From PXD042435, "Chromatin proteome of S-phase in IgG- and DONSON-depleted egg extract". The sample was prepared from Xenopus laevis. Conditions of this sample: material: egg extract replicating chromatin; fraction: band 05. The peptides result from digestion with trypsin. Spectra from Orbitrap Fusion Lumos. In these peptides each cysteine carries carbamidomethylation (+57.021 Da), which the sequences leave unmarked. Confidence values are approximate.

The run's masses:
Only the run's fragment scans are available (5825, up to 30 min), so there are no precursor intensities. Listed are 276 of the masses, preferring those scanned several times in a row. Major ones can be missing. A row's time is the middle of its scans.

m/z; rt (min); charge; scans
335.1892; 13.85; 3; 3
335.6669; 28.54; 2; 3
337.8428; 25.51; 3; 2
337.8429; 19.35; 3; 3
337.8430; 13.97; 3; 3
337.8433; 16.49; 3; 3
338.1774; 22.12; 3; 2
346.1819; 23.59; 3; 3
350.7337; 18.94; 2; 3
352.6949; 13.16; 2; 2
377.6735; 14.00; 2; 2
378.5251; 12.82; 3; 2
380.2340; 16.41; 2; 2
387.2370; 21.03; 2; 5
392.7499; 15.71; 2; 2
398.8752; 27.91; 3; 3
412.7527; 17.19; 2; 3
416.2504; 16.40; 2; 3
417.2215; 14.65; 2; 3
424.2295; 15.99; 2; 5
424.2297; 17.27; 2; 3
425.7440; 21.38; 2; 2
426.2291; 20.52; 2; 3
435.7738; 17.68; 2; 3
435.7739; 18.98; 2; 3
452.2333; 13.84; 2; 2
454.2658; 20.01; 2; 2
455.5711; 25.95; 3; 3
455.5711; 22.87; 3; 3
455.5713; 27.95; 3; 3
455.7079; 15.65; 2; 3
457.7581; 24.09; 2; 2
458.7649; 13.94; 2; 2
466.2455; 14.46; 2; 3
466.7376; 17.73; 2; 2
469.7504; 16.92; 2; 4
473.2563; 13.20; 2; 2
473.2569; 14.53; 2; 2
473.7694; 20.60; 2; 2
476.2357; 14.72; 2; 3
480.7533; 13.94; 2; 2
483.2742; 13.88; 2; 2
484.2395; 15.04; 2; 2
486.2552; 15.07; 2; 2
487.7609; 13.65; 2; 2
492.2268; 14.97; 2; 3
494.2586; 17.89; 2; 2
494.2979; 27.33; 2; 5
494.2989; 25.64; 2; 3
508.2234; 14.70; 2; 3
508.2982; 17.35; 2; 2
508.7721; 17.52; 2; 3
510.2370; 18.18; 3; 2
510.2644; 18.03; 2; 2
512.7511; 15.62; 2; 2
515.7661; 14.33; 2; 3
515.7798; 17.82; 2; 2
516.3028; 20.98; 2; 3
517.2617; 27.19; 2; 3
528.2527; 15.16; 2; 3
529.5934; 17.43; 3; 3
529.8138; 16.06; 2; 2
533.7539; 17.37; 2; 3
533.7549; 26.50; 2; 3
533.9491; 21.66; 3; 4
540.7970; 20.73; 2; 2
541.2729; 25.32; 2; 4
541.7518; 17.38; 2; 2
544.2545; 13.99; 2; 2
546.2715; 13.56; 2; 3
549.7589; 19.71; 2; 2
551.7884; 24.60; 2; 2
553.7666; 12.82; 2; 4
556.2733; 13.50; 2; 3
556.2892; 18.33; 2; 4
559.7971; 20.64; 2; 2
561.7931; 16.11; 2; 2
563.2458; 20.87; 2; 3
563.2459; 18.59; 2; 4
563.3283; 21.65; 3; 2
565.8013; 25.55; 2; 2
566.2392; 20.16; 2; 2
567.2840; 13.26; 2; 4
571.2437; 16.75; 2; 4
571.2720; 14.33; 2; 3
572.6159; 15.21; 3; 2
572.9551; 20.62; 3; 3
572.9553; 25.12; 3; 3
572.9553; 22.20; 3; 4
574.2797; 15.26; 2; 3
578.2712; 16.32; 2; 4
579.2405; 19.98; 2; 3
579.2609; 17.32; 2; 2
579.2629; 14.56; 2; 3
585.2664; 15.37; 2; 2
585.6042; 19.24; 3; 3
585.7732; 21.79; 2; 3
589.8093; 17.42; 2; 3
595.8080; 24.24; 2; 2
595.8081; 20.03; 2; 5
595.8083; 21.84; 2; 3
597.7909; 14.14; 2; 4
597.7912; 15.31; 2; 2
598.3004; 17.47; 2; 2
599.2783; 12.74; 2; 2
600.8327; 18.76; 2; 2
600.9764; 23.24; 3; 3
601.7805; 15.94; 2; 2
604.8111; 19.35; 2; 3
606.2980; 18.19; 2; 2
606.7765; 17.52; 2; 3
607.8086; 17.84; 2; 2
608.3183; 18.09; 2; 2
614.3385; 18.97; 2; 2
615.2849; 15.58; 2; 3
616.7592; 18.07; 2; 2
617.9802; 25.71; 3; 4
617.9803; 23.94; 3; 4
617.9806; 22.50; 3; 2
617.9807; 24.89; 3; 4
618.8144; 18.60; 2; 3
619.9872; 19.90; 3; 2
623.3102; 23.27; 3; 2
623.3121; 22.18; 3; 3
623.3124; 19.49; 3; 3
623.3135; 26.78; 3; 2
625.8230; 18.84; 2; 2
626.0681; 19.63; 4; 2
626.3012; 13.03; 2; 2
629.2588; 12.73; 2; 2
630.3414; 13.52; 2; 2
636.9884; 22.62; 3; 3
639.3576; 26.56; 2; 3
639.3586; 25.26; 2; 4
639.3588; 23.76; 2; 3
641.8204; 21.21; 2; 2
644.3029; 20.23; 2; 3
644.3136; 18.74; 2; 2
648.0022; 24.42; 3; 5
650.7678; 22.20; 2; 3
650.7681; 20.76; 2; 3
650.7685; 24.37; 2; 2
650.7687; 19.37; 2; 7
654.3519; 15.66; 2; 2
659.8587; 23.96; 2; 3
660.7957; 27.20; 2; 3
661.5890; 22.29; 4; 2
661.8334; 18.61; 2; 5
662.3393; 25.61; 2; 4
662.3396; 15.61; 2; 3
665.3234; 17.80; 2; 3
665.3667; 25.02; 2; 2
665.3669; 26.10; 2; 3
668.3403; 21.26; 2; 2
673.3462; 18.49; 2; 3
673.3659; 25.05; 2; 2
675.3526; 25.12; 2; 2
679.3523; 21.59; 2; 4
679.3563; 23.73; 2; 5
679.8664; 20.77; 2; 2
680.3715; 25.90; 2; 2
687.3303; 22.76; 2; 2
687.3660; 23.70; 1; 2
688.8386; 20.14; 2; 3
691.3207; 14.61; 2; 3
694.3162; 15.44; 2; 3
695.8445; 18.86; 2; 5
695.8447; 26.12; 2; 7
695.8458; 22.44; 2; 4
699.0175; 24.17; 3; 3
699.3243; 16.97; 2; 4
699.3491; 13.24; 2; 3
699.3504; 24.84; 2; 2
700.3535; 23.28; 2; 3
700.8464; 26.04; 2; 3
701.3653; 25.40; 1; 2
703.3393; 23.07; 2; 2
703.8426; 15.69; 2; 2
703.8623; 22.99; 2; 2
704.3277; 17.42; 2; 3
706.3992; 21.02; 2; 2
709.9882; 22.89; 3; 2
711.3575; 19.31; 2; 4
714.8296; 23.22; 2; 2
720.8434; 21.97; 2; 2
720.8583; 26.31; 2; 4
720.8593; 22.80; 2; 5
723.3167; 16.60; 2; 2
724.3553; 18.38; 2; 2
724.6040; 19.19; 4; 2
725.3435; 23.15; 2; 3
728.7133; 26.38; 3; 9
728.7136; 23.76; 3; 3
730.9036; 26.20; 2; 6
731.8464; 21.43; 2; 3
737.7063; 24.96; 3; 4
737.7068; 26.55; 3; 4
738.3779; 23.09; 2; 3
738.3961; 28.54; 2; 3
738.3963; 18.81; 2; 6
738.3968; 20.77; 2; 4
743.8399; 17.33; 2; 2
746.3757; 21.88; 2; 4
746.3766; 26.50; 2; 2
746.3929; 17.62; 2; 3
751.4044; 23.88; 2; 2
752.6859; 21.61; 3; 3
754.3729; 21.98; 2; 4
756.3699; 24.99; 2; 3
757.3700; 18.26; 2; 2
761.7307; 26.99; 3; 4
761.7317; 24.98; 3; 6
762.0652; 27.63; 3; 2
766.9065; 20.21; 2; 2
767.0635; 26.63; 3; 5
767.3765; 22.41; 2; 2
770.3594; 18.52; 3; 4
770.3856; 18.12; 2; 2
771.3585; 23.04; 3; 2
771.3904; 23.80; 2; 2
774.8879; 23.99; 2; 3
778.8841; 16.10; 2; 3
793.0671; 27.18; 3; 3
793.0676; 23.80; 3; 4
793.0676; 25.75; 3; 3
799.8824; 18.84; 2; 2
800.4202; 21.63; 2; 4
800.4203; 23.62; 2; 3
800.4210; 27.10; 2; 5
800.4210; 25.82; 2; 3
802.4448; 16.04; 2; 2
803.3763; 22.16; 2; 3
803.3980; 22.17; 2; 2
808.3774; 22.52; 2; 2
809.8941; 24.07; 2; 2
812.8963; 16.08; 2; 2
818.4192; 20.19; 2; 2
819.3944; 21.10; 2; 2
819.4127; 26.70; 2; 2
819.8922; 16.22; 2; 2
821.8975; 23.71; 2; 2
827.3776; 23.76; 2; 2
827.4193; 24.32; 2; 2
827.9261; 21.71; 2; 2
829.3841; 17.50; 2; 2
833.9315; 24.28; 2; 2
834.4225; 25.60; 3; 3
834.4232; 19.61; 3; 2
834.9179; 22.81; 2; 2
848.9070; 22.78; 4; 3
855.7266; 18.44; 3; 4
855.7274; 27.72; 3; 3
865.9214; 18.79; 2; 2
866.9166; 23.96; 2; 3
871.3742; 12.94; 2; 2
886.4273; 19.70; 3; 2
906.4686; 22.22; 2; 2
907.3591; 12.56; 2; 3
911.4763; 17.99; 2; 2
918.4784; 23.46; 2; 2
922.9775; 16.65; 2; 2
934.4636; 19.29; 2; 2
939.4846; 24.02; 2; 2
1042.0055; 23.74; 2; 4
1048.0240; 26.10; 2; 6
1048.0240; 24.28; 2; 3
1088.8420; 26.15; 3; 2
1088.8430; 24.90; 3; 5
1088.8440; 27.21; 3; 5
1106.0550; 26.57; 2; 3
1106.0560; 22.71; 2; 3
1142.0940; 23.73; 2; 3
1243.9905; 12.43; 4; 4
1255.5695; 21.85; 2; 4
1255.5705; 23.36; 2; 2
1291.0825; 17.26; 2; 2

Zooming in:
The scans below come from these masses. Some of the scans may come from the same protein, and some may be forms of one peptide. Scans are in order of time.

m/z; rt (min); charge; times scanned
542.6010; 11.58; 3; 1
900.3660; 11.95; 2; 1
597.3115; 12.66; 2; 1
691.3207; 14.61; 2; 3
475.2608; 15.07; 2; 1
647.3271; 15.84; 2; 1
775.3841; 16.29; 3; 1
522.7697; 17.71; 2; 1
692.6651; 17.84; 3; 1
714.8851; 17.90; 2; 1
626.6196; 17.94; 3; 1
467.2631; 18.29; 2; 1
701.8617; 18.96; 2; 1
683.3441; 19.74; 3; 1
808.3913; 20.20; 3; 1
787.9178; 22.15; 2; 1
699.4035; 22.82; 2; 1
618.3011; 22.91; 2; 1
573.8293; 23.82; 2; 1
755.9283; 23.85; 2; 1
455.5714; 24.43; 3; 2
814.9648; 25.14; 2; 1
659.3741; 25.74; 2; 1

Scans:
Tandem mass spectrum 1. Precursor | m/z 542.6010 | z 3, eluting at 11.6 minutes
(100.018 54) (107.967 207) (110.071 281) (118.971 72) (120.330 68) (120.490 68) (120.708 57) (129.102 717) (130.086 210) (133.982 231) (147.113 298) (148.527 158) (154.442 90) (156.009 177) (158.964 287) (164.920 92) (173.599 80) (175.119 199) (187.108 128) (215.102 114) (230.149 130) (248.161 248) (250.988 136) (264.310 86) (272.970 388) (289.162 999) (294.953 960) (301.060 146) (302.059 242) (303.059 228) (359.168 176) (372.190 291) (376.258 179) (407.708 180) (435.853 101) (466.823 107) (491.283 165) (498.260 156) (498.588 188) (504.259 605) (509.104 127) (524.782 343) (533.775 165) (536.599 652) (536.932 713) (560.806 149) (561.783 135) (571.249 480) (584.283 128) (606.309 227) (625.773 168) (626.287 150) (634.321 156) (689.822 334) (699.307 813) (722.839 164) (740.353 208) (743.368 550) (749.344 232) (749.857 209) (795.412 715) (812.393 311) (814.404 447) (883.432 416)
Fragment matches:
147.113	y1 +K
248.161	y2 +T
376.258	y3 +K
491.283	y4 +D
606.309	y5 +D
743.368	y6 +H
372.190	y6(2+)
814.404	y7 +A
407.708	y7(2+)
634.321	y11(2+)
504.259	y13(3+) +SR
359.168	b3 +DSR
571.249	b5 +PD
699.307	b6 +Q
812.393	b7 +I
883.432	b8 +A
625.773	b11(2+) +HDD
689.822	b12(2+) +K
740.353	b13(2+) +T
129.102	y1-18
130.086	y1-17
230.149	y2-18
536.599	precursor-18(3+)
536.932	precursor-17(3+)
110.071	H immonium
Likeliest peptide: DSRPDQIAHDDKTK
Assignment confidence: confident

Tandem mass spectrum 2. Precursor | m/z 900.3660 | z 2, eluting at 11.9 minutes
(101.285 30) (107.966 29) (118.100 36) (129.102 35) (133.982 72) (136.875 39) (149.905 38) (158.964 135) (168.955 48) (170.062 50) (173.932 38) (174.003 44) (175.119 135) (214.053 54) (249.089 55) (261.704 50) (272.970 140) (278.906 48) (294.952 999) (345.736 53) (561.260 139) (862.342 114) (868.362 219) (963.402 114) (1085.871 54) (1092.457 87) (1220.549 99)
Fragment matches:
175.119	y1 +R
561.260	y5
862.342	y8 +GED
963.402	y9 +T
1092.457	y10 +E
1220.549	y11 +K
249.089	b2 +TM[Oxidation]
868.362	precursor-64(2+)
Likeliest peptide: TM[Oxidation]DDTKETGEDAAEDR
Assignment confidence: probable

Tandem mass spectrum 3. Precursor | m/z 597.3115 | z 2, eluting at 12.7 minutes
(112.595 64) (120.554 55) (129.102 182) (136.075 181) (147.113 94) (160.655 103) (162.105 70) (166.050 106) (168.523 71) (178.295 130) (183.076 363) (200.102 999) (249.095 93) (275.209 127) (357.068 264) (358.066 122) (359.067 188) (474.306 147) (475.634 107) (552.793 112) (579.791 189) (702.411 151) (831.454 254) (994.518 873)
Fragment matches: none made
Likeliest peptide: not identified

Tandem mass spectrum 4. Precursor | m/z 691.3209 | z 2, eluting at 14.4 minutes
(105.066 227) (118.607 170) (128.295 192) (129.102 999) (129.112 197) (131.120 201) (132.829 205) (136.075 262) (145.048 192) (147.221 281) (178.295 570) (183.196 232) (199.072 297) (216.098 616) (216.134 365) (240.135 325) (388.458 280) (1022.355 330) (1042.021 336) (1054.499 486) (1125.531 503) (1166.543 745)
Fragment matches: none made
Likeliest peptide: no confident match

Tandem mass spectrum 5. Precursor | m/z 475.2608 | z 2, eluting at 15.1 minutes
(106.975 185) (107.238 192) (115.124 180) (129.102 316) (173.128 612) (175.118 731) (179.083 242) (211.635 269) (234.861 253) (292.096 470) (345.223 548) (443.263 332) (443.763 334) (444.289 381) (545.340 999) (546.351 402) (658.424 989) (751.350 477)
Fragment matches:
175.118	y1 +R
345.223	y3 +VA
444.289	y4 +V
545.340	y5 +T
658.424	y6 +L
292.096	b3 +SGM[Oxidation]
443.263	precursor-64(2+)
443.763	precursor-64(2+)+i
Likeliest peptide: SGM[Oxidation]LTVVAR
Assignment confidence: confident

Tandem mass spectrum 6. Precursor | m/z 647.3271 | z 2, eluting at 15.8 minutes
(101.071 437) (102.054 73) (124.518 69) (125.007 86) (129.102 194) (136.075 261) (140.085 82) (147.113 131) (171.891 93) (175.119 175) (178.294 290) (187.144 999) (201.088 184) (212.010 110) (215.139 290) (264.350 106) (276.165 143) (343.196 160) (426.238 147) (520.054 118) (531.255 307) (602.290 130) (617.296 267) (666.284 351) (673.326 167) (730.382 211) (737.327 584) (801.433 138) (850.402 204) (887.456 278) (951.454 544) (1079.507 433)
Fragment matches:
175.119	y1 +R
276.165	y2 +T
666.284	y5 +NM[Oxidation]E
737.327	y6 +A
850.402	y7 +L
951.454	y8 +T
1079.507	y9 +Q
215.139	b2 +TL
343.196	b3 +Q
602.290	y5-64
673.326	y6-64
887.456	y8-64
531.255	y9-18(2+)
426.238	b4-18
187.144	a2
101.071	Q immonium
102.054	E immonium
Likeliest peptide: TLQTLANM[Oxidation]ETR
Assignment confidence: confident

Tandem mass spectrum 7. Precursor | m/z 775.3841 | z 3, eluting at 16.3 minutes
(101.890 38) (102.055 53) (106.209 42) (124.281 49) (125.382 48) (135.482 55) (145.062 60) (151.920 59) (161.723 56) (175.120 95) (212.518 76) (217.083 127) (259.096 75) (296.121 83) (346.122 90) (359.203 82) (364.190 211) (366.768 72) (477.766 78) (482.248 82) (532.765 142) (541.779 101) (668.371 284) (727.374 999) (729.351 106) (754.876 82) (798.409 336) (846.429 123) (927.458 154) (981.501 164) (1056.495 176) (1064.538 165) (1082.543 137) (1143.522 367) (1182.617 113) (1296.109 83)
Fragment matches:
175.120	y1 +R
359.203	y3 +SP
727.374	y7
364.190	y7(2+)
798.409	y8 +A
927.458	y9 +E
1056.495	y10 +E
1143.522	y11 +S
668.371	b6
981.501	b9 +PSE
1082.543	b10 +T
541.779	b10(2+)
482.248	b9-18(2+)
1064.538	b10-18
217.083	internal-SE
346.122	internal-SEE
102.055	E immonium
Likeliest peptide: IRPETAPSETVSEEAPAAESPR
Assignment confidence: probable

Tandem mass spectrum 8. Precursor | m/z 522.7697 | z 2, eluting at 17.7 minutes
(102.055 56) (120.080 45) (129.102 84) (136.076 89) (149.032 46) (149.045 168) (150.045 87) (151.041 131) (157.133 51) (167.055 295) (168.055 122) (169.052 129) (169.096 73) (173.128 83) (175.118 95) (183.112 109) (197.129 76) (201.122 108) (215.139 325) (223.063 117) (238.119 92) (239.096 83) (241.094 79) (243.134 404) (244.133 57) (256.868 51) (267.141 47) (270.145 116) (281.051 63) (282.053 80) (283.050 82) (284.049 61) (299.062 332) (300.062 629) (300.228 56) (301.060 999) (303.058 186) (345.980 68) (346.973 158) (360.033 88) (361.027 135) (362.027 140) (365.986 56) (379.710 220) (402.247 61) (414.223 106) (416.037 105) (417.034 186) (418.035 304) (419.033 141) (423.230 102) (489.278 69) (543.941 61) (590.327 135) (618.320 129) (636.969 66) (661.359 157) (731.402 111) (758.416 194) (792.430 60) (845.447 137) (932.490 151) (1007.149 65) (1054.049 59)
Fragment matches: none made
Likeliest peptide: not identified
Seems to contain ions of: LSSPATLNSR, 2+, precursor 523.28. Ions: y1 175.118, b2 201.122, y4 489.278, y5 590.327, y6 661.359, y7 758.416, y8 845.447

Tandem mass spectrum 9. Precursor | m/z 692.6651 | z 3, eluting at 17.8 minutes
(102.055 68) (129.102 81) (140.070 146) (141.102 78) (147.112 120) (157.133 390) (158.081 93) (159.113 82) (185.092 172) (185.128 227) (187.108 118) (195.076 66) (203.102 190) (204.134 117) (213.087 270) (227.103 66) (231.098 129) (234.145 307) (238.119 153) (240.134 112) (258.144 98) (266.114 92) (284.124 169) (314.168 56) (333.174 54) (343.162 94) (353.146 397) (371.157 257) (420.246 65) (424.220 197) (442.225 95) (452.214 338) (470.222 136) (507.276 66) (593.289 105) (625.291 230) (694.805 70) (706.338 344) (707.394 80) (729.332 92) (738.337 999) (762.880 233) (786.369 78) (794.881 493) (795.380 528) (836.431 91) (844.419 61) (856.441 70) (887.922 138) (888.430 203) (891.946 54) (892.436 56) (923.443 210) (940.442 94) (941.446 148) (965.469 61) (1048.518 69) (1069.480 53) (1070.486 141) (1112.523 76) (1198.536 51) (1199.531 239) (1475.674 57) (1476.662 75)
Fragment matches:
147.112	y1 +K
234.145	y2 +S
420.246	y4 +SV
507.276	y5 +S
707.394	y7 +SL
836.431	y8 +E
965.469	y9 +E
1112.523	y10 +M[Oxidation]
625.291	y11(2+) +H
1475.674	y13 +PE
738.337	y13(2+)
794.881	y14(2+) +L
844.419	y15(2+) +V
887.922	y16(2+) +S
923.443	y17(2+) +A
231.098	b2 +ET
129.102	y1-18
1048.518	y10-64
593.289	y11-64(2+)
706.338	y13-64(2+)
729.332	y13-18(2+)
762.880	y14-64(2+)
786.369	y14-17(2+)
213.087	b2-18
284.124	b3-18
371.157	b4-18
470.222	b5-18
102.055	a1
203.102	a2
159.113	internal-SV-28
187.108	internal-SV
227.103	internal-PE
240.134	internal-ASV-18
258.144	internal-ASV
795.380	y14(2+)+i
888.430	y16(2+)+i
Likeliest peptide: ETASVLPEHM[Oxidation]EESLSSVSK
Assignment confidence: confident

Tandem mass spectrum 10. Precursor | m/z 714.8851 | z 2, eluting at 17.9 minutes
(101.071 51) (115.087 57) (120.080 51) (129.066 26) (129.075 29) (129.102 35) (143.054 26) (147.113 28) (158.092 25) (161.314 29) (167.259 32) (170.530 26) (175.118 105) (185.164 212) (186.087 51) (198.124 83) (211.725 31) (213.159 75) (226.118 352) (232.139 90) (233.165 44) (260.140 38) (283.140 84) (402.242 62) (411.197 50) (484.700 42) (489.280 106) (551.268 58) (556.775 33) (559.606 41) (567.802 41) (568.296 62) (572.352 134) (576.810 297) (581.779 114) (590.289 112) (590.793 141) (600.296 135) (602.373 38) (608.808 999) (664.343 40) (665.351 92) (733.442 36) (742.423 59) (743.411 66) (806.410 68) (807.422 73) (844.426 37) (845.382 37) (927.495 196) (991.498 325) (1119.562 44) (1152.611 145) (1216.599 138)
Fragment matches:
175.118	y1 +R
232.139	y2 +G
402.242	y4 +GI
489.280	y5 +S
602.373	y6 +L
806.410	y8 +GM[Oxidation]
991.498	y10 +GQ
1119.562	y11 +Q
1216.599	y12 +P
608.808	y12(2+)
665.351	y13(2+) +L
213.159	b2 +VL
158.092	y1-17
742.423	y8-64
927.495	y10-64
551.268	y11-18(2+)
1152.611	y12-64
576.810	y12-64(2+)
600.296	y12-17(2+)
185.164	a2
186.087	internal-QG
198.124	internal-PQ-28
226.118	internal-PQ
283.140	internal-PQG
411.197	internal-PQGQ
101.071	Q immonium
Likeliest peptide: VLPQGQGM[Oxidation]LSGIGR
Assignment confidence: confident

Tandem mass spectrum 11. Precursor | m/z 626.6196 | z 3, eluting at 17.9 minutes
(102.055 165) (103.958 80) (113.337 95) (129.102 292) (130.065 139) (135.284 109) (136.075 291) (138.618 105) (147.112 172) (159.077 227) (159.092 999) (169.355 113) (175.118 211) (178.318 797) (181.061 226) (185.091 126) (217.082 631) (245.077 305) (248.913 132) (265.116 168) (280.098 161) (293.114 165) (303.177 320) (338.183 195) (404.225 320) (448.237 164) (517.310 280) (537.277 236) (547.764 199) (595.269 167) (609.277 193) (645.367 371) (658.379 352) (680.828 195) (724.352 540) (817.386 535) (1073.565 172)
Fragment matches:
147.112	y1 +K
448.237	y4 +EAT
658.379	y6 +PI
1073.565	y10
537.277	y10(2+)
680.828	y13(2+) +ATD
724.352	y14(2+) +S
817.386	y15(2+) +W
245.077	b2 +DE
129.102	y1-18
217.082	a2
159.077	internal-SA
102.055	E immonium
159.092	W immonium
Likeliest peptide: DEWSATDGKDDPIEATK
Assignment confidence: probable

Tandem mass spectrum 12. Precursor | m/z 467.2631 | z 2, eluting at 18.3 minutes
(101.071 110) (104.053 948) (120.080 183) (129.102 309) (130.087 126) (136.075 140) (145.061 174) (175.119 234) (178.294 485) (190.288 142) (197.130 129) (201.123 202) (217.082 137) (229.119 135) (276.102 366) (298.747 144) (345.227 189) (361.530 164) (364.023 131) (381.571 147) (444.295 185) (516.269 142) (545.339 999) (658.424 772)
Against scan 5, this peptide measures about 16.00 Da lighter. The peaks in common include that scan's y1, y3, y4, y5 and y6. Moved by the same mass: that scan's b3 to 276.102.
Fragment matches:
175.119	y1 +R
345.227	y3 +VA
444.295	y4 +V
545.339	y5 +T
658.424	y6 +L
145.061	b2 +SG
276.102	b3 +M
201.123	internal-TV
104.053	M immonium
Likeliest peptide: SGMLTVVAR
Assignment confidence: confident

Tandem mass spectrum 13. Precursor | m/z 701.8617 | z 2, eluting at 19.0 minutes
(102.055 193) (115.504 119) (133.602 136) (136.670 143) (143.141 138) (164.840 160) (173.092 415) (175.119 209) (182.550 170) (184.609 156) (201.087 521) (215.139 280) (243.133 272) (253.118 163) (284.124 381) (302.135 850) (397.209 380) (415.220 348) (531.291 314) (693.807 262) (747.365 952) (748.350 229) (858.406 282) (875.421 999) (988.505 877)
Fragment matches:
175.119	y1 +R
531.291	y4 +ELN
747.365	y6 +SE
875.421	y7 +Q
988.505	y8 +L
201.087	b2 +AE
302.135	b3 +T
415.220	b4 +L
284.124	b3-18
397.209	b4-18
173.092	a2
215.139	internal-TL
243.133	internal-EL
102.055	E immonium
Likeliest peptide: AETLLQSEELNR
Assignment confidence: confident

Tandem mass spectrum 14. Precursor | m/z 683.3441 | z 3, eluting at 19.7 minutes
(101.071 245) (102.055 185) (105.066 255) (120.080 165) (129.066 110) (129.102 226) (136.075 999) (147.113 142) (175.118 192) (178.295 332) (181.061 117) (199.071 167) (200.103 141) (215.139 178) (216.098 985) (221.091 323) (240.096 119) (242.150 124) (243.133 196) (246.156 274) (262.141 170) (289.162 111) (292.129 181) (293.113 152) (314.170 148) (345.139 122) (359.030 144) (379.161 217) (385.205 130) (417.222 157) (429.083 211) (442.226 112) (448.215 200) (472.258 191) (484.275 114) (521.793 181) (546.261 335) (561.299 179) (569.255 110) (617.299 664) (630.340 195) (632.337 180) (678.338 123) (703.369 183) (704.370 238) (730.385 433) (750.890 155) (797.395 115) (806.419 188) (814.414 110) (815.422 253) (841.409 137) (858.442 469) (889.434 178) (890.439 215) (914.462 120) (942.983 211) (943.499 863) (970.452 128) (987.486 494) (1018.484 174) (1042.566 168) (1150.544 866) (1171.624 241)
Fragment matches:
147.113	y1 +K
262.141	y2 +D
943.499	y8
472.258	y8(2+)
1042.566	y9 +V
521.793	y9(2+)
1171.624	y10 +E
750.890	y13(2+) +DTI
914.462	y16(2+) +AQQ
942.983	y17(2+) +G
221.091	b2 +YG
292.129	b3 +A
129.102	y1-18
806.419	y14-17(2+)
345.139	internal-QDT
101.071	Q immonium
102.055	E immonium
136.075	Y immonium
Likeliest peptide: YGAQQDTIEVPEKDLVDK
Assignment confidence: confident
Apparently also in the isolation window: LEAAVAQSEQQGEAALSDAR, 3+, precursor 682.00. Ions: y1 175.118, b2 243.133, y2 246.156, b3 314.170, b4 385.205, y4 448.215, b5 484.275, y5 561.299, y6 632.337, y7 703.369, y9 889.434

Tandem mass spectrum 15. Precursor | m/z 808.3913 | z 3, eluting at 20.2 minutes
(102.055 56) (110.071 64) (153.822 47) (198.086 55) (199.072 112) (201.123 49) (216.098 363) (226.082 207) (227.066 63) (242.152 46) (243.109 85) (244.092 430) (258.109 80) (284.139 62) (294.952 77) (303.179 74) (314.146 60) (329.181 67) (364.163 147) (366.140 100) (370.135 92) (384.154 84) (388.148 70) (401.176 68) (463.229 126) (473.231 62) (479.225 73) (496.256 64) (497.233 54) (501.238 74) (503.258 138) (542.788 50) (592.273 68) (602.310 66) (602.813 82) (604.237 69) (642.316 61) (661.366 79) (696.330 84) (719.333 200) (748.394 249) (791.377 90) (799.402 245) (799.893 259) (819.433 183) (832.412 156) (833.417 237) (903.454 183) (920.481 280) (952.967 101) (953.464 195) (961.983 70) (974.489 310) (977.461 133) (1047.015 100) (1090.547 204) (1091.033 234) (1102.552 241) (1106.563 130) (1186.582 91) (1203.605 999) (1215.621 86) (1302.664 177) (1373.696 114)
Fragment matches:
661.366	y7
748.394	y8 +S
819.433	y9 +A
920.481	y10 +T
1106.563	y11 +W
1203.605	y12 +P
602.310	y12(2+)
1302.664	y13 +V
833.417	y16(2+) +PEH
961.983	y18(2+) +QE
1047.015	y20(2+) +GI
1090.547	y21(2+) +S
244.092	b2 +NE
388.148	b4 +SG
501.238	b5 +I
903.454	y10-17
1186.582	y12-17
952.967	y18-18(2+)
953.464	y18-17(2+)
226.082	b2-18
227.066	b2-17
370.135	b4-18
216.098	a2
242.152	internal-IQ
258.109	internal-QE
284.139	internal-PW
364.163	internal-PEH
463.229	internal-PEHV
102.055	E immonium
110.071	H immonium
602.813	y12(2+)+i
Likeliest peptide: NESGIQEPEHVPWTASSGTAGIR
Assignment confidence: confident
Apparently also in the isolation window: QNASLQAAITDAEQR, 2+, precursor 808.41. Ions: b2 243.109, y2 303.179, b3 314.146, b4 401.176, y4 503.258, y6 719.333, y7 832.412, y9 974.489, y10 1102.552, y13 1373.696

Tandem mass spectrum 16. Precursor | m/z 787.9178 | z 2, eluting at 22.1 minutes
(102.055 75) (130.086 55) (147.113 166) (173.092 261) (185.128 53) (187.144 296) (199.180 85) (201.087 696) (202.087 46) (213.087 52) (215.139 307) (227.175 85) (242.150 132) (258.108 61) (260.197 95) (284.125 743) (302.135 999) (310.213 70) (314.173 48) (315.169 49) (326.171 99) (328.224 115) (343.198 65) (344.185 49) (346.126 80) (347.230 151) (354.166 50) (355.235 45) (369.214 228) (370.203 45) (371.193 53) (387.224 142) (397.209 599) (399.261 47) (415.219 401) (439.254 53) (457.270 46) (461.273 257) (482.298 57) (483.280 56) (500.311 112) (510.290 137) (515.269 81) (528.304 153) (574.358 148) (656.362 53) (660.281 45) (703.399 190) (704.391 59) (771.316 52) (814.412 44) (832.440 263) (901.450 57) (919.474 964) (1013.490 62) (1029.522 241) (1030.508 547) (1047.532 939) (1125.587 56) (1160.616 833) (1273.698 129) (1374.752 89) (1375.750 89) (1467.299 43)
Fragment matches:
147.113	y1 +K
260.197	y2 +L
347.230	y3 +S
461.273	y4 +N
574.358	y5 +L
703.399	y6 +E
832.440	y7 +E
919.474	y8 +S
1047.532	y9 +Q
1160.616	y10 +L
1273.698	y11 +L
1374.752	y12 +T
201.087	b2 +AE
302.135	b3 +T
415.219	b4 +L
528.304	b5 +L
656.362	b6 +Q
130.086	y1-17
1029.522	y9-18
1030.508	y9-17
515.269	y9-18(2+)
284.125	b3-18
397.209	b4-18
510.290	b5-18
173.092	a2
387.224	a4
500.311	a5
187.144	internal-TL-28
199.180	internal-LL-28
215.139	internal-TL
227.175	internal-LL
242.150	internal-LQ
310.213	internal-TLL-18
315.169	internal-LNS
328.224	internal-TLL
346.126	internal-SEE
355.235	internal-LLQ
102.055	E immonium
1375.750	y12+i
Likeliest peptide: AETLLQSEELNSLK
Assignment confidence: confident

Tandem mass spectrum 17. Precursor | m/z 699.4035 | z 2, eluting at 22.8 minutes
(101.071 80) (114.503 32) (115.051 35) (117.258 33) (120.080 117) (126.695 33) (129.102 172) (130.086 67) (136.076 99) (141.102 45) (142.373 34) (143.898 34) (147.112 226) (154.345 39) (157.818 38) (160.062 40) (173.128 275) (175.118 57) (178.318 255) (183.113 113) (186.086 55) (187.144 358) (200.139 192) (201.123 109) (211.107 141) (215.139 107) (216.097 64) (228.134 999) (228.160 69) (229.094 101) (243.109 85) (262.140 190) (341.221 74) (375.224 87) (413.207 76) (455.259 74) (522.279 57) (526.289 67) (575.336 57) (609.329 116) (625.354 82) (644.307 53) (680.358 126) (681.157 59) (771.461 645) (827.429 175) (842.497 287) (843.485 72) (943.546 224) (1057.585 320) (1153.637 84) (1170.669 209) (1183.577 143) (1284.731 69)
Fragment matches:
175.118	y1 +R
943.546	y7
1057.585	y8 +N
1170.669	y9 +L
1284.731	y10 +N
228.134	b2 +IN
341.221	b3 +L
455.259	b4 +N
1153.637	y9-17
211.107	b2-17
200.139	a2
101.071	Q immonium
Likeliest peptide: INLNKLNVQWR
Assignment confidence: likely
Apparently also in the isolation window: TLNNQFASFIDK, 2+, precursor 699.36. Ions: y1 147.112, b2 215.139, y2 262.140, y3 375.224, y6 680.358, y7 827.429, y10 1183.577

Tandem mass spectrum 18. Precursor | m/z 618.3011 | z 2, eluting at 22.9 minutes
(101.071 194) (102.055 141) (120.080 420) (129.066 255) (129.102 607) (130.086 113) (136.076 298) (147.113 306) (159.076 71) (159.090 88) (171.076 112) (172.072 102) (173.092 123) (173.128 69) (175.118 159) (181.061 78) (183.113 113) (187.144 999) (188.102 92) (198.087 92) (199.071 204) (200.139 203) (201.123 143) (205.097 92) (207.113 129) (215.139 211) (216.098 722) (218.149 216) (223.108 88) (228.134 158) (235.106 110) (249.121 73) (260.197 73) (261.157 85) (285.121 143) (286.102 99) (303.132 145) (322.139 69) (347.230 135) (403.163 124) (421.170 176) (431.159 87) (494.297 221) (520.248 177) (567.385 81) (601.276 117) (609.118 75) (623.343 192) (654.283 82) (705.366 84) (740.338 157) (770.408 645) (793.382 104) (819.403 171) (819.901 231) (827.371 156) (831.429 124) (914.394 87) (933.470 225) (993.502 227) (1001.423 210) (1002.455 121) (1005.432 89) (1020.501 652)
Fragment matches:
147.113	y1 +K
260.197	y2 +L
347.230	y3 +S
494.297	y4 +F
623.343	y5 +E
770.408	y6 +F
933.470	y7 +Y
1020.501	y8 +S
216.098	b2 +TN
303.132	b3 +S
129.102	y1-18
130.086	y1-17
198.087	b2-18
199.071	b2-17
285.121	b3-18
286.102	b3-17
188.102	a2
102.055	E immonium
120.080	F immonium
136.076	Y immonium
Likeliest peptide: TNSYFEFSLK
Assignment confidence: confident
Apparently also in the isolation window: FSSSSGYGGGSSR, 2+, precursor 618.27. Ions: y1 175.118, b2 235.106, b3 322.139, y6 520.248, y10 914.394, y11 1001.423

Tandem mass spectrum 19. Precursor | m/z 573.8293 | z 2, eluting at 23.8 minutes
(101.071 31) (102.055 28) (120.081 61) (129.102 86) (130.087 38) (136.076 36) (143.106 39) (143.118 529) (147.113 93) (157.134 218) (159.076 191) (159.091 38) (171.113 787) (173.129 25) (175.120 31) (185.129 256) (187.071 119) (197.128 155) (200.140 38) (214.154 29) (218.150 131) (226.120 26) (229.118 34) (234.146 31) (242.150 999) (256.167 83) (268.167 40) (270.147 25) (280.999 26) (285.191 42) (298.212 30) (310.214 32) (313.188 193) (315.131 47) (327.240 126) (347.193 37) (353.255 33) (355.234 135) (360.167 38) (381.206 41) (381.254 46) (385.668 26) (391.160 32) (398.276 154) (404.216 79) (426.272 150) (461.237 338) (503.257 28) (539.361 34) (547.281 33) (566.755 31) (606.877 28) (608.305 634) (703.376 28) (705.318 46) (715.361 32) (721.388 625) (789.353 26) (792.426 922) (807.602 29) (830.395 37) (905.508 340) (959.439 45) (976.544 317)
Fragment matches:
147.113	y1 +K
218.150	y2 +A
347.193	y3 +E
404.216	y4 +G
461.237	y5 +G
608.305	y6 +F
721.388	y7 +L
792.426	y8 +A
905.508	y9 +L
976.544	y10 +A
171.113	b2 +GL
242.150	b3 +A
355.234	b4 +L
426.272	b5 +A
539.361	b6 +L
129.102	y1-18
130.087	y1-17
200.140	y2-18
703.376	y7-18
143.118	a2
214.154	a3
327.240	a4
398.276	a5
157.134	internal-LA-28
159.076	internal-GE-28
185.129	internal-LA
187.071	internal-GE
256.167	internal-ALA
298.212	internal-LAL
315.131	internal-GGEA
391.160	internal-FGGE
102.055	E immonium
120.081	F immonium
Likeliest peptide: GLALALFGGEAK
Assignment confidence: confident

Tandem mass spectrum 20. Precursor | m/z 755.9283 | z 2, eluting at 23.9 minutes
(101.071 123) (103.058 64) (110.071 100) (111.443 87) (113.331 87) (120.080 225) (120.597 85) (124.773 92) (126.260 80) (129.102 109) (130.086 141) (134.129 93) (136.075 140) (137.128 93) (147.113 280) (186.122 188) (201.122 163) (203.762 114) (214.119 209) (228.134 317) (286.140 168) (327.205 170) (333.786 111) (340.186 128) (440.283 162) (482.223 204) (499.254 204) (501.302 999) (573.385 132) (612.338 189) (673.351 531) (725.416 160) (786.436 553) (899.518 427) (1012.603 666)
Fragment matches:
147.113	y1 +K
501.302	y5
673.351	y7 +GD
786.436	y8 +I
899.518	y9 +L
1012.603	y10 +L
286.140	b3 +GDI
499.254	b5 +NV
612.338	b6 +L
725.416	b7 +L
129.102	y1-18
130.086	y1-17
201.122	y2-17
482.223	b5-17
186.122	internal-NV-28
214.119	internal-NV
228.134	internal-IN
327.205	internal-INV
440.283	internal-INVL
Likeliest peptide: GDINVLLIGDPSVAK
Assignment confidence: confident

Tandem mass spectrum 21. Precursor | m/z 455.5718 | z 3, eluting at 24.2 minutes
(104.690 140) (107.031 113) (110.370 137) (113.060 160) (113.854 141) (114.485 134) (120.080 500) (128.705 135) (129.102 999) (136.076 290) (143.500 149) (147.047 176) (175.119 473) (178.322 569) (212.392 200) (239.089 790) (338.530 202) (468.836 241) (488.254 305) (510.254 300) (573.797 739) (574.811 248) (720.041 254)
Fragment matches: none made
Likeliest peptide: unknown

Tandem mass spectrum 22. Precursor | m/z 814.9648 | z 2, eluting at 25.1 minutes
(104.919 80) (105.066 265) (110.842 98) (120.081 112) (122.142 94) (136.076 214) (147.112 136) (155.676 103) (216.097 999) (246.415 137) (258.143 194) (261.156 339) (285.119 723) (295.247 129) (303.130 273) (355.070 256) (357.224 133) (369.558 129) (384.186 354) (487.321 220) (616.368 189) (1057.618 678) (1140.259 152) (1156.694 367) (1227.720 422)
Fragment matches:
147.112	y1 +K
261.156	y2 +N
487.321	y4 +LI
616.368	y5 +E
1057.618	y9
1156.694	y10 +V
1227.720	y11 +A
216.097	b2 +SQ
303.130	b3 +S
285.119	b3-18
384.186	b4-18
258.143	internal-SVA
Likeliest peptide: SQSVAVSQLLELINK
Assignment confidence: confident

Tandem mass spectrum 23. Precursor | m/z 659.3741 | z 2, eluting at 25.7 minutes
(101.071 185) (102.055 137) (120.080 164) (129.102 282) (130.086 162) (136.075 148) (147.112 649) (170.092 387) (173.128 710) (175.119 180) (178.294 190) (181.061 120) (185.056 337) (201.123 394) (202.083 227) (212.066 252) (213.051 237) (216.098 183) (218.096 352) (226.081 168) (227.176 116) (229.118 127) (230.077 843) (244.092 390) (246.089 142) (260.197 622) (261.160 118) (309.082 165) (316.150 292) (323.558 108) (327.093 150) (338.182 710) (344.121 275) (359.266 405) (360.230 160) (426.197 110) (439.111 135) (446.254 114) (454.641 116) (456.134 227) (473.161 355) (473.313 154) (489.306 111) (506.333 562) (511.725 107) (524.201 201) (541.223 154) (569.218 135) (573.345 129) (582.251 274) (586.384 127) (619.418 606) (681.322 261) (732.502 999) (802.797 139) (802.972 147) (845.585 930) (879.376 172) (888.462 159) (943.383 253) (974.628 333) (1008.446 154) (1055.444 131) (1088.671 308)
Fragment matches:
147.112	y1 +K
260.197	y2 +L
359.266	y3 +V
506.333	y4 +F
619.418	y5 +L
732.502	y6 +L
845.585	y7 +L
974.628	y8 +E
1088.671	y9 +N
230.077	b2 +DN
344.121	b3 +N
473.161	b4 +E
129.102	y1-18
130.086	y1-17
489.306	y4-17
212.066	b2-18
213.051	b2-17
327.093	b3-17
456.134	b4-17
569.218	b5-17
681.322	b6-18
202.083	a2
216.098	internal-NE-28
226.081	internal-NE-18
227.176	internal-LL
244.092	internal-NE
261.160	internal-LF
360.230	internal-LFV
473.313	internal-LLFV
102.055	E immonium
120.080	F immonium
Likeliest peptide: DNNELLLFVLK
Assignment confidence: confident

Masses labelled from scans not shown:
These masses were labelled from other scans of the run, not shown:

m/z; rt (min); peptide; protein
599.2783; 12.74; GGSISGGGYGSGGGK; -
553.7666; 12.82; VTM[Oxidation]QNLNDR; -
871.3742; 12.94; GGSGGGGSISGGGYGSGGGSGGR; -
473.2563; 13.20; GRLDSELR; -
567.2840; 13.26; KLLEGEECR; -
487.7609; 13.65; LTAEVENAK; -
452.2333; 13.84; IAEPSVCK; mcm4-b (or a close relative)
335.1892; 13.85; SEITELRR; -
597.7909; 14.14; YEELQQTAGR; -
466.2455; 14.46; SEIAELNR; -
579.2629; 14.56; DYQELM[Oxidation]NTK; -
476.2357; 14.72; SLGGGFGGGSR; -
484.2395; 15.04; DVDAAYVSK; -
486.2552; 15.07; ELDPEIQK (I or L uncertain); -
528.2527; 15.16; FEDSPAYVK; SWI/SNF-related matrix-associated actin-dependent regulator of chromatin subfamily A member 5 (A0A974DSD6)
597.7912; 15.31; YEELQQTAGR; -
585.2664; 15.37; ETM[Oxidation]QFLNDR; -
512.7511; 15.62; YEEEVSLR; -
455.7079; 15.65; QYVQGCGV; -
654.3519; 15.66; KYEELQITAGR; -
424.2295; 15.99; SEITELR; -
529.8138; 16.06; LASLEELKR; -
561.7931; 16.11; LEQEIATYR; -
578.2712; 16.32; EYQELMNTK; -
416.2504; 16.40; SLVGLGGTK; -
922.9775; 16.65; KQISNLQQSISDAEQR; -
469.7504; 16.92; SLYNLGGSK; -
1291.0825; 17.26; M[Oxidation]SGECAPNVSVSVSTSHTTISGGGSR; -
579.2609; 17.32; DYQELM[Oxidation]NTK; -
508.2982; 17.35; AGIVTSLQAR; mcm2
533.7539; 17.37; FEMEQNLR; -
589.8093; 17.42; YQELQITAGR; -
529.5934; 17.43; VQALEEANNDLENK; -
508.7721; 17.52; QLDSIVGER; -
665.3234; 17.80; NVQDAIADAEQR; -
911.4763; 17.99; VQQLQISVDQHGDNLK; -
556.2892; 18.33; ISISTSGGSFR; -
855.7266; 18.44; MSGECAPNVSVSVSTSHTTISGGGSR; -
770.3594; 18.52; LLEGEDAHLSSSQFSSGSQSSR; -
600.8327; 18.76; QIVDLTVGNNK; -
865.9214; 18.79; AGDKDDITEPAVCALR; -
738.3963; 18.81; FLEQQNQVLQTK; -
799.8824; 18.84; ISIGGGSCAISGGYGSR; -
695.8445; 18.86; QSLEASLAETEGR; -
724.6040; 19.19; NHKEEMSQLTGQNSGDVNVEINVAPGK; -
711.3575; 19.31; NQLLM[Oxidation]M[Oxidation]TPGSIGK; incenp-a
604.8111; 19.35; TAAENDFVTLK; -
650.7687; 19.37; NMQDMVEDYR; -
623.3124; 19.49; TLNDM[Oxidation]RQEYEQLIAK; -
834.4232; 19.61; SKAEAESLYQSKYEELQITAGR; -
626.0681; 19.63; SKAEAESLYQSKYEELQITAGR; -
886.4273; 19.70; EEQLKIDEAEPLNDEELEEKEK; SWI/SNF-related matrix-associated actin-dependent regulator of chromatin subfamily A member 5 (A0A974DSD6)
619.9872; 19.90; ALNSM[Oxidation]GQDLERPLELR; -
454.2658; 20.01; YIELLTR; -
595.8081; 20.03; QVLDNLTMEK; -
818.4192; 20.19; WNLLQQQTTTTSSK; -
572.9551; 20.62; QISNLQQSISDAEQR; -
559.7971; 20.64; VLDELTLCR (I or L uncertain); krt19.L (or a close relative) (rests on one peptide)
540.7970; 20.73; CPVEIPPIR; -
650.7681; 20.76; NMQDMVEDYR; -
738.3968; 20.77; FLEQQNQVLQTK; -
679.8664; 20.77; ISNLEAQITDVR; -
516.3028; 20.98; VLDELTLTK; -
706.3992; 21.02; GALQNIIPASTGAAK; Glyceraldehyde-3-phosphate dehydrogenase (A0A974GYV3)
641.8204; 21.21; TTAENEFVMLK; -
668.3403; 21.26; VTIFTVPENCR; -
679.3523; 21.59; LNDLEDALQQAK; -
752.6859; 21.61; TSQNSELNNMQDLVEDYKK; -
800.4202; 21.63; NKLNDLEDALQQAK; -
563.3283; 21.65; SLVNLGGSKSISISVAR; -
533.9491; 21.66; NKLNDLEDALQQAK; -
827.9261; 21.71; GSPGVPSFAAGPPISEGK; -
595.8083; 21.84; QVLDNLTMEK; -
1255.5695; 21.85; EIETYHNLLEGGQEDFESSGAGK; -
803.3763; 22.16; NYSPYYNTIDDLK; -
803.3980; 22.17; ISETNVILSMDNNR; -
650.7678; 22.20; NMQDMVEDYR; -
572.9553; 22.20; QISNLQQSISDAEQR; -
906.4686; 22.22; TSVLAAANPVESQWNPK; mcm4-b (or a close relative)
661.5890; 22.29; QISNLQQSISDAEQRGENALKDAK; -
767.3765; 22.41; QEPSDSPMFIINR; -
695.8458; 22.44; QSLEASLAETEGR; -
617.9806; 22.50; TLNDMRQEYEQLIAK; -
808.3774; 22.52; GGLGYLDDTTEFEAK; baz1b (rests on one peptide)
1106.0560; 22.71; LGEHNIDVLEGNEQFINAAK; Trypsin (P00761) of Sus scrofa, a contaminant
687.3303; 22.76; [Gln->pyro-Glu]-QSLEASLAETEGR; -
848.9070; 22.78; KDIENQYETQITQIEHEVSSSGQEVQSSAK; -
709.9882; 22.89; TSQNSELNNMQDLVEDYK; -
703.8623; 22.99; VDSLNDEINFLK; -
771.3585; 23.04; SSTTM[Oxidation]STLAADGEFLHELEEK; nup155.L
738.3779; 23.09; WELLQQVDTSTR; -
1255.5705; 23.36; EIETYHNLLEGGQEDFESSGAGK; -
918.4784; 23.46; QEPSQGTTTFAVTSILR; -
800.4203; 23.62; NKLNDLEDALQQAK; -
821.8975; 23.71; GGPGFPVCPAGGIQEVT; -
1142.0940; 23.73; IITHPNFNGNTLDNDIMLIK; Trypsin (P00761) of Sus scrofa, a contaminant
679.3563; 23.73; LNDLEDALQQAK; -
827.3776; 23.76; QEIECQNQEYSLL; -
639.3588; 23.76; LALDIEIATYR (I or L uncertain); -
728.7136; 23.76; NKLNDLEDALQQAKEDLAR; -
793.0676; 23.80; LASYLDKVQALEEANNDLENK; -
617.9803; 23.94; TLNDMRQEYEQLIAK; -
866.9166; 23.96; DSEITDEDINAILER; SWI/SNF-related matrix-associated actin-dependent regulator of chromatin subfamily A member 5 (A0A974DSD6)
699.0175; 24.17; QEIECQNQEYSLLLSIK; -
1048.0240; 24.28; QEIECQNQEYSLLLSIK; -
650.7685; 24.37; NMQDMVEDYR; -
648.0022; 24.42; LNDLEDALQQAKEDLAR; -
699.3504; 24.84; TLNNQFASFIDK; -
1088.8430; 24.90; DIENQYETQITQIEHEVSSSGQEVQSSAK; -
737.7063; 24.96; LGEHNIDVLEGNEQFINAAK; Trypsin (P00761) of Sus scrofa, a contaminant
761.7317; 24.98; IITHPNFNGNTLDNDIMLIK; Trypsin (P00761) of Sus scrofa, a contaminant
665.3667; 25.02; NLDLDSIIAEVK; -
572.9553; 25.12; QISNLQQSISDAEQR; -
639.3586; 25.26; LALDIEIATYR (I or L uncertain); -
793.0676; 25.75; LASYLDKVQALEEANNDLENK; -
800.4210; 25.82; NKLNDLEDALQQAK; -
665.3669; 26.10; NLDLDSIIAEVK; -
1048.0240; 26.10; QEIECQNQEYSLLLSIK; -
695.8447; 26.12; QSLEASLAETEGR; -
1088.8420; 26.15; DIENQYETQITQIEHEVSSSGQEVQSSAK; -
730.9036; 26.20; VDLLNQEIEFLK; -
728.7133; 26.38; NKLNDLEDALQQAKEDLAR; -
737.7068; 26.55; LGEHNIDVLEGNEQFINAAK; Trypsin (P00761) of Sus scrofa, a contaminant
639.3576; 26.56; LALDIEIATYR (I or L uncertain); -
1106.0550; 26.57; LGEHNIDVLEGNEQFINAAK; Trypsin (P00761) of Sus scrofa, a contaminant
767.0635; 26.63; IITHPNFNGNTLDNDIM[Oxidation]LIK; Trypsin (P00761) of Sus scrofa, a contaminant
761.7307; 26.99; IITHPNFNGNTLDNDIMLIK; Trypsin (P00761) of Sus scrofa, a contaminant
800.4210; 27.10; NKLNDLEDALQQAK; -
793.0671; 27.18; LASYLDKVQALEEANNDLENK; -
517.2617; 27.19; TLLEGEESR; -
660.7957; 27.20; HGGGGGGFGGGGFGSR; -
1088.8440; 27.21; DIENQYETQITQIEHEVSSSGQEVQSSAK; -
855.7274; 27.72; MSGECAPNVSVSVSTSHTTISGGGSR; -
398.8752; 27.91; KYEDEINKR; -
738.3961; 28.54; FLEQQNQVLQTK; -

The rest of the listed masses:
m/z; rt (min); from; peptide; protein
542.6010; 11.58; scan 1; DSRPDQIAHDDKTK; Nuclear pore complex protein Nup133 (A0A974DD84)
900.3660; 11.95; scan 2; TM[Oxidation]DDTKETGEDAAEDR; mmcm6
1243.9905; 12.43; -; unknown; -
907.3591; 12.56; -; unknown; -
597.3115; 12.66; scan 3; unknown; -
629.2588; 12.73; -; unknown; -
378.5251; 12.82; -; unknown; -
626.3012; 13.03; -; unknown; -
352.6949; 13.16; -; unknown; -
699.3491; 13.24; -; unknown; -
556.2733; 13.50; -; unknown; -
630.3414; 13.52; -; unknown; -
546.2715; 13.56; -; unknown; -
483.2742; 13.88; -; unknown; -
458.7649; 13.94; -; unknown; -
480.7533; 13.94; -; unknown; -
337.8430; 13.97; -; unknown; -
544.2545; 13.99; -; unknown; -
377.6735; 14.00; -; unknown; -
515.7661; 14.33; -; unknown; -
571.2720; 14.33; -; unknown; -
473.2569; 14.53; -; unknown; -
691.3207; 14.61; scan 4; unknown; -
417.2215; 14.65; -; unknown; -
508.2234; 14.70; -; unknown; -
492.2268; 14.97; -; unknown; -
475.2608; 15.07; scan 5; SGM[Oxidation]LTVVAR; Nuclear pore complex protein Nup133 (A0A974DD84)
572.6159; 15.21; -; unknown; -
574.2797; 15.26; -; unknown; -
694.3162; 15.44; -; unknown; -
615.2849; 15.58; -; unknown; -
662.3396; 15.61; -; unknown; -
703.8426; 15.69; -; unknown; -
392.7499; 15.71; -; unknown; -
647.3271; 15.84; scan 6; TLQTLANM[Oxidation]ETR; Nuclear pore complex protein Nup133 (A0A974DD84)
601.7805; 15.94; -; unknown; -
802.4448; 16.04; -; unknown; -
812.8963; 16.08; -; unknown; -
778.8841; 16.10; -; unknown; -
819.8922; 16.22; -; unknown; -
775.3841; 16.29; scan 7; IRPETAPSETVSEEAPAAESPR; incenp-b
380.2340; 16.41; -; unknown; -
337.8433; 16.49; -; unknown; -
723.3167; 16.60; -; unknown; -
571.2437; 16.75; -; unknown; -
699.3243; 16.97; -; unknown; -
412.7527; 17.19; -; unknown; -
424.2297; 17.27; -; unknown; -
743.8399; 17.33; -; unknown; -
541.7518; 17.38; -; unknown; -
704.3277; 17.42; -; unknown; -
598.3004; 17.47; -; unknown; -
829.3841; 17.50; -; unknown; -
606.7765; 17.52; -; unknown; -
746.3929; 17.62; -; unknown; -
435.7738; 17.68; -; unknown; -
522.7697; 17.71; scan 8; unknown; -
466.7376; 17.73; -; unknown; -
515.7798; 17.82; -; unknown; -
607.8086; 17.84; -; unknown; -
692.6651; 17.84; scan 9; ETASVLPEHM[Oxidation]EESLSSVSK; Nuclear pore complex protein Nup133 (A0A974DD84)
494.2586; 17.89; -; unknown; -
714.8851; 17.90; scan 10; VLPQGQGM[Oxidation]LSGIGR; Nuclear pore complex protein Nup133 (A0A974DD84)
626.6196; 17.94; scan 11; DEWSATDGKDDPIEATK; Nuclear pore complex protein Nup133 (A0A974DD84)
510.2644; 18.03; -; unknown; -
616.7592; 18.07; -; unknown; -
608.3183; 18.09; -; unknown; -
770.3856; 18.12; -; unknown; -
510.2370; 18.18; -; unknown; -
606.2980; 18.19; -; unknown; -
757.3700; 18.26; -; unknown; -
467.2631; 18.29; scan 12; SGMLTVVAR; Nuclear pore complex protein Nup133 (A0A974DD84)
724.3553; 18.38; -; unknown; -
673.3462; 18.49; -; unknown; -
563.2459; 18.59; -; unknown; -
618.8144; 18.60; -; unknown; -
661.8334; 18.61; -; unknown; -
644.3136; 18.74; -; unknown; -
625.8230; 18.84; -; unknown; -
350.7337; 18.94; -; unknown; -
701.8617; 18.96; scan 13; AETLLQSEELNR; a variant or close relative of Nuclear pore complex protein Nup133 (A0A974DD84)
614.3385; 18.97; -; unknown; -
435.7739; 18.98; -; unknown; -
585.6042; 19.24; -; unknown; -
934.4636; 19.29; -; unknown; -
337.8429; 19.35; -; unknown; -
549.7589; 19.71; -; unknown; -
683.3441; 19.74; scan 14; YGAQQDTIEVPEKDLVDK; mcm2
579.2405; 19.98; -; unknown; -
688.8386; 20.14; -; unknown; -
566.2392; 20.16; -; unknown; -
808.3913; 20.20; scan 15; NESGIQEPEHVPWTASSGTAGIR; Nuclear pore complex protein Nup133 (A0A974DD84)
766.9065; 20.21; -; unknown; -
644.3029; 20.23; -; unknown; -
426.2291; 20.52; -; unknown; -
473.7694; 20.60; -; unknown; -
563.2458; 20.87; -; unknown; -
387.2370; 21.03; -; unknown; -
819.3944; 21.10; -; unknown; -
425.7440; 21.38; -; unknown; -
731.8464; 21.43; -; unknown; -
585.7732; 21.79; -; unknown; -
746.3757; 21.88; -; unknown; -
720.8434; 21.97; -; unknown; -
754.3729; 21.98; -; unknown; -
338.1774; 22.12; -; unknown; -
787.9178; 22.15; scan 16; AETLLQSEELNSLK; Nuclear pore complex protein Nup133 (A0A974DD84)
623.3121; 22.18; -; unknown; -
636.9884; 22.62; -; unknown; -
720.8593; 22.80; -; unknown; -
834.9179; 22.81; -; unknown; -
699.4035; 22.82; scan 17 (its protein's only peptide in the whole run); INLNKLNVQWR (uncertain); Dynein regulatory complex protein 1 (A0A974DP60), if the peptide is right (rests on one peptide)
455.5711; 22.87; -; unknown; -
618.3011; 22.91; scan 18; TNSYFEFSLK; Nuclear pore complex protein Nup133 (A0A974DD84)
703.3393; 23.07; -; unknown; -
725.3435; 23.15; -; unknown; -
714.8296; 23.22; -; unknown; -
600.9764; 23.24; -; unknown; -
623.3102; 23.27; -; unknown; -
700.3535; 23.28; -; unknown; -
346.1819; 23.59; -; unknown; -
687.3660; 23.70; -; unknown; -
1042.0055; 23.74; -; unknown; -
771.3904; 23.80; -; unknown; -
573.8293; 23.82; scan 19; GLALALFGGEAK; mcm2
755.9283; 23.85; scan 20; GDINVLLIGDPSVAK; mmcm3 (or a close relative)
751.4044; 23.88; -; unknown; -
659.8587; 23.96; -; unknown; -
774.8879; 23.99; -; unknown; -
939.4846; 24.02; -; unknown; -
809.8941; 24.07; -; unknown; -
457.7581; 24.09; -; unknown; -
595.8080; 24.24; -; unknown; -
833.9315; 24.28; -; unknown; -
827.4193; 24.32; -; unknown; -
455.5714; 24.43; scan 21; unknown; -
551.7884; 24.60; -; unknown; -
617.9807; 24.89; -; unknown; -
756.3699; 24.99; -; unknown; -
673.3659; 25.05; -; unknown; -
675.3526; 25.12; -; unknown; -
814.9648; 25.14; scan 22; SQSVAVSQLLELINK; mmcm3
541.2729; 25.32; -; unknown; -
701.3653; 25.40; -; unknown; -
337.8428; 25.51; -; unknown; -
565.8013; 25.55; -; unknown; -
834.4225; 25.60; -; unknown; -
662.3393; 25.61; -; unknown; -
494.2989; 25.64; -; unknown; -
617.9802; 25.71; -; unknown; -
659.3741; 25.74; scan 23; DNNELLLFVLK; mcm2
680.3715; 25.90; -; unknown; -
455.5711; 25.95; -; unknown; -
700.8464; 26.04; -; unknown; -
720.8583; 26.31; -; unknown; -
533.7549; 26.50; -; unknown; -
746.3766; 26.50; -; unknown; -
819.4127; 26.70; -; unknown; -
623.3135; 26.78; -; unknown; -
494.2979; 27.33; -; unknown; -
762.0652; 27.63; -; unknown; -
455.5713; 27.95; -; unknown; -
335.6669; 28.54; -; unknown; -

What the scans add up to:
- Scans 1, 5, 6, 9, 10, 11, 12, 13, 15, 16 and 18: 10 peptides of Nuclear pore complex protein Nup133 (XELAEV_18018579mg, A0A974DD84) or of its close relatives.
- Scans 14, 19 and 23: 3 peptides of DNA replication licensing factor mcm2 (mcm2, P55861). These scans cover residues 479-490, 809-819 and 833-850 of its 886 residues.
- Scans 20 and 22: 2 peptides of Maternal DNA replication licensing factor mcm3 (mmcm3, P49739). These scans cover residues 337-351 and 759-773 of its 807 residues. 1 of the peptides could also come from a close relative.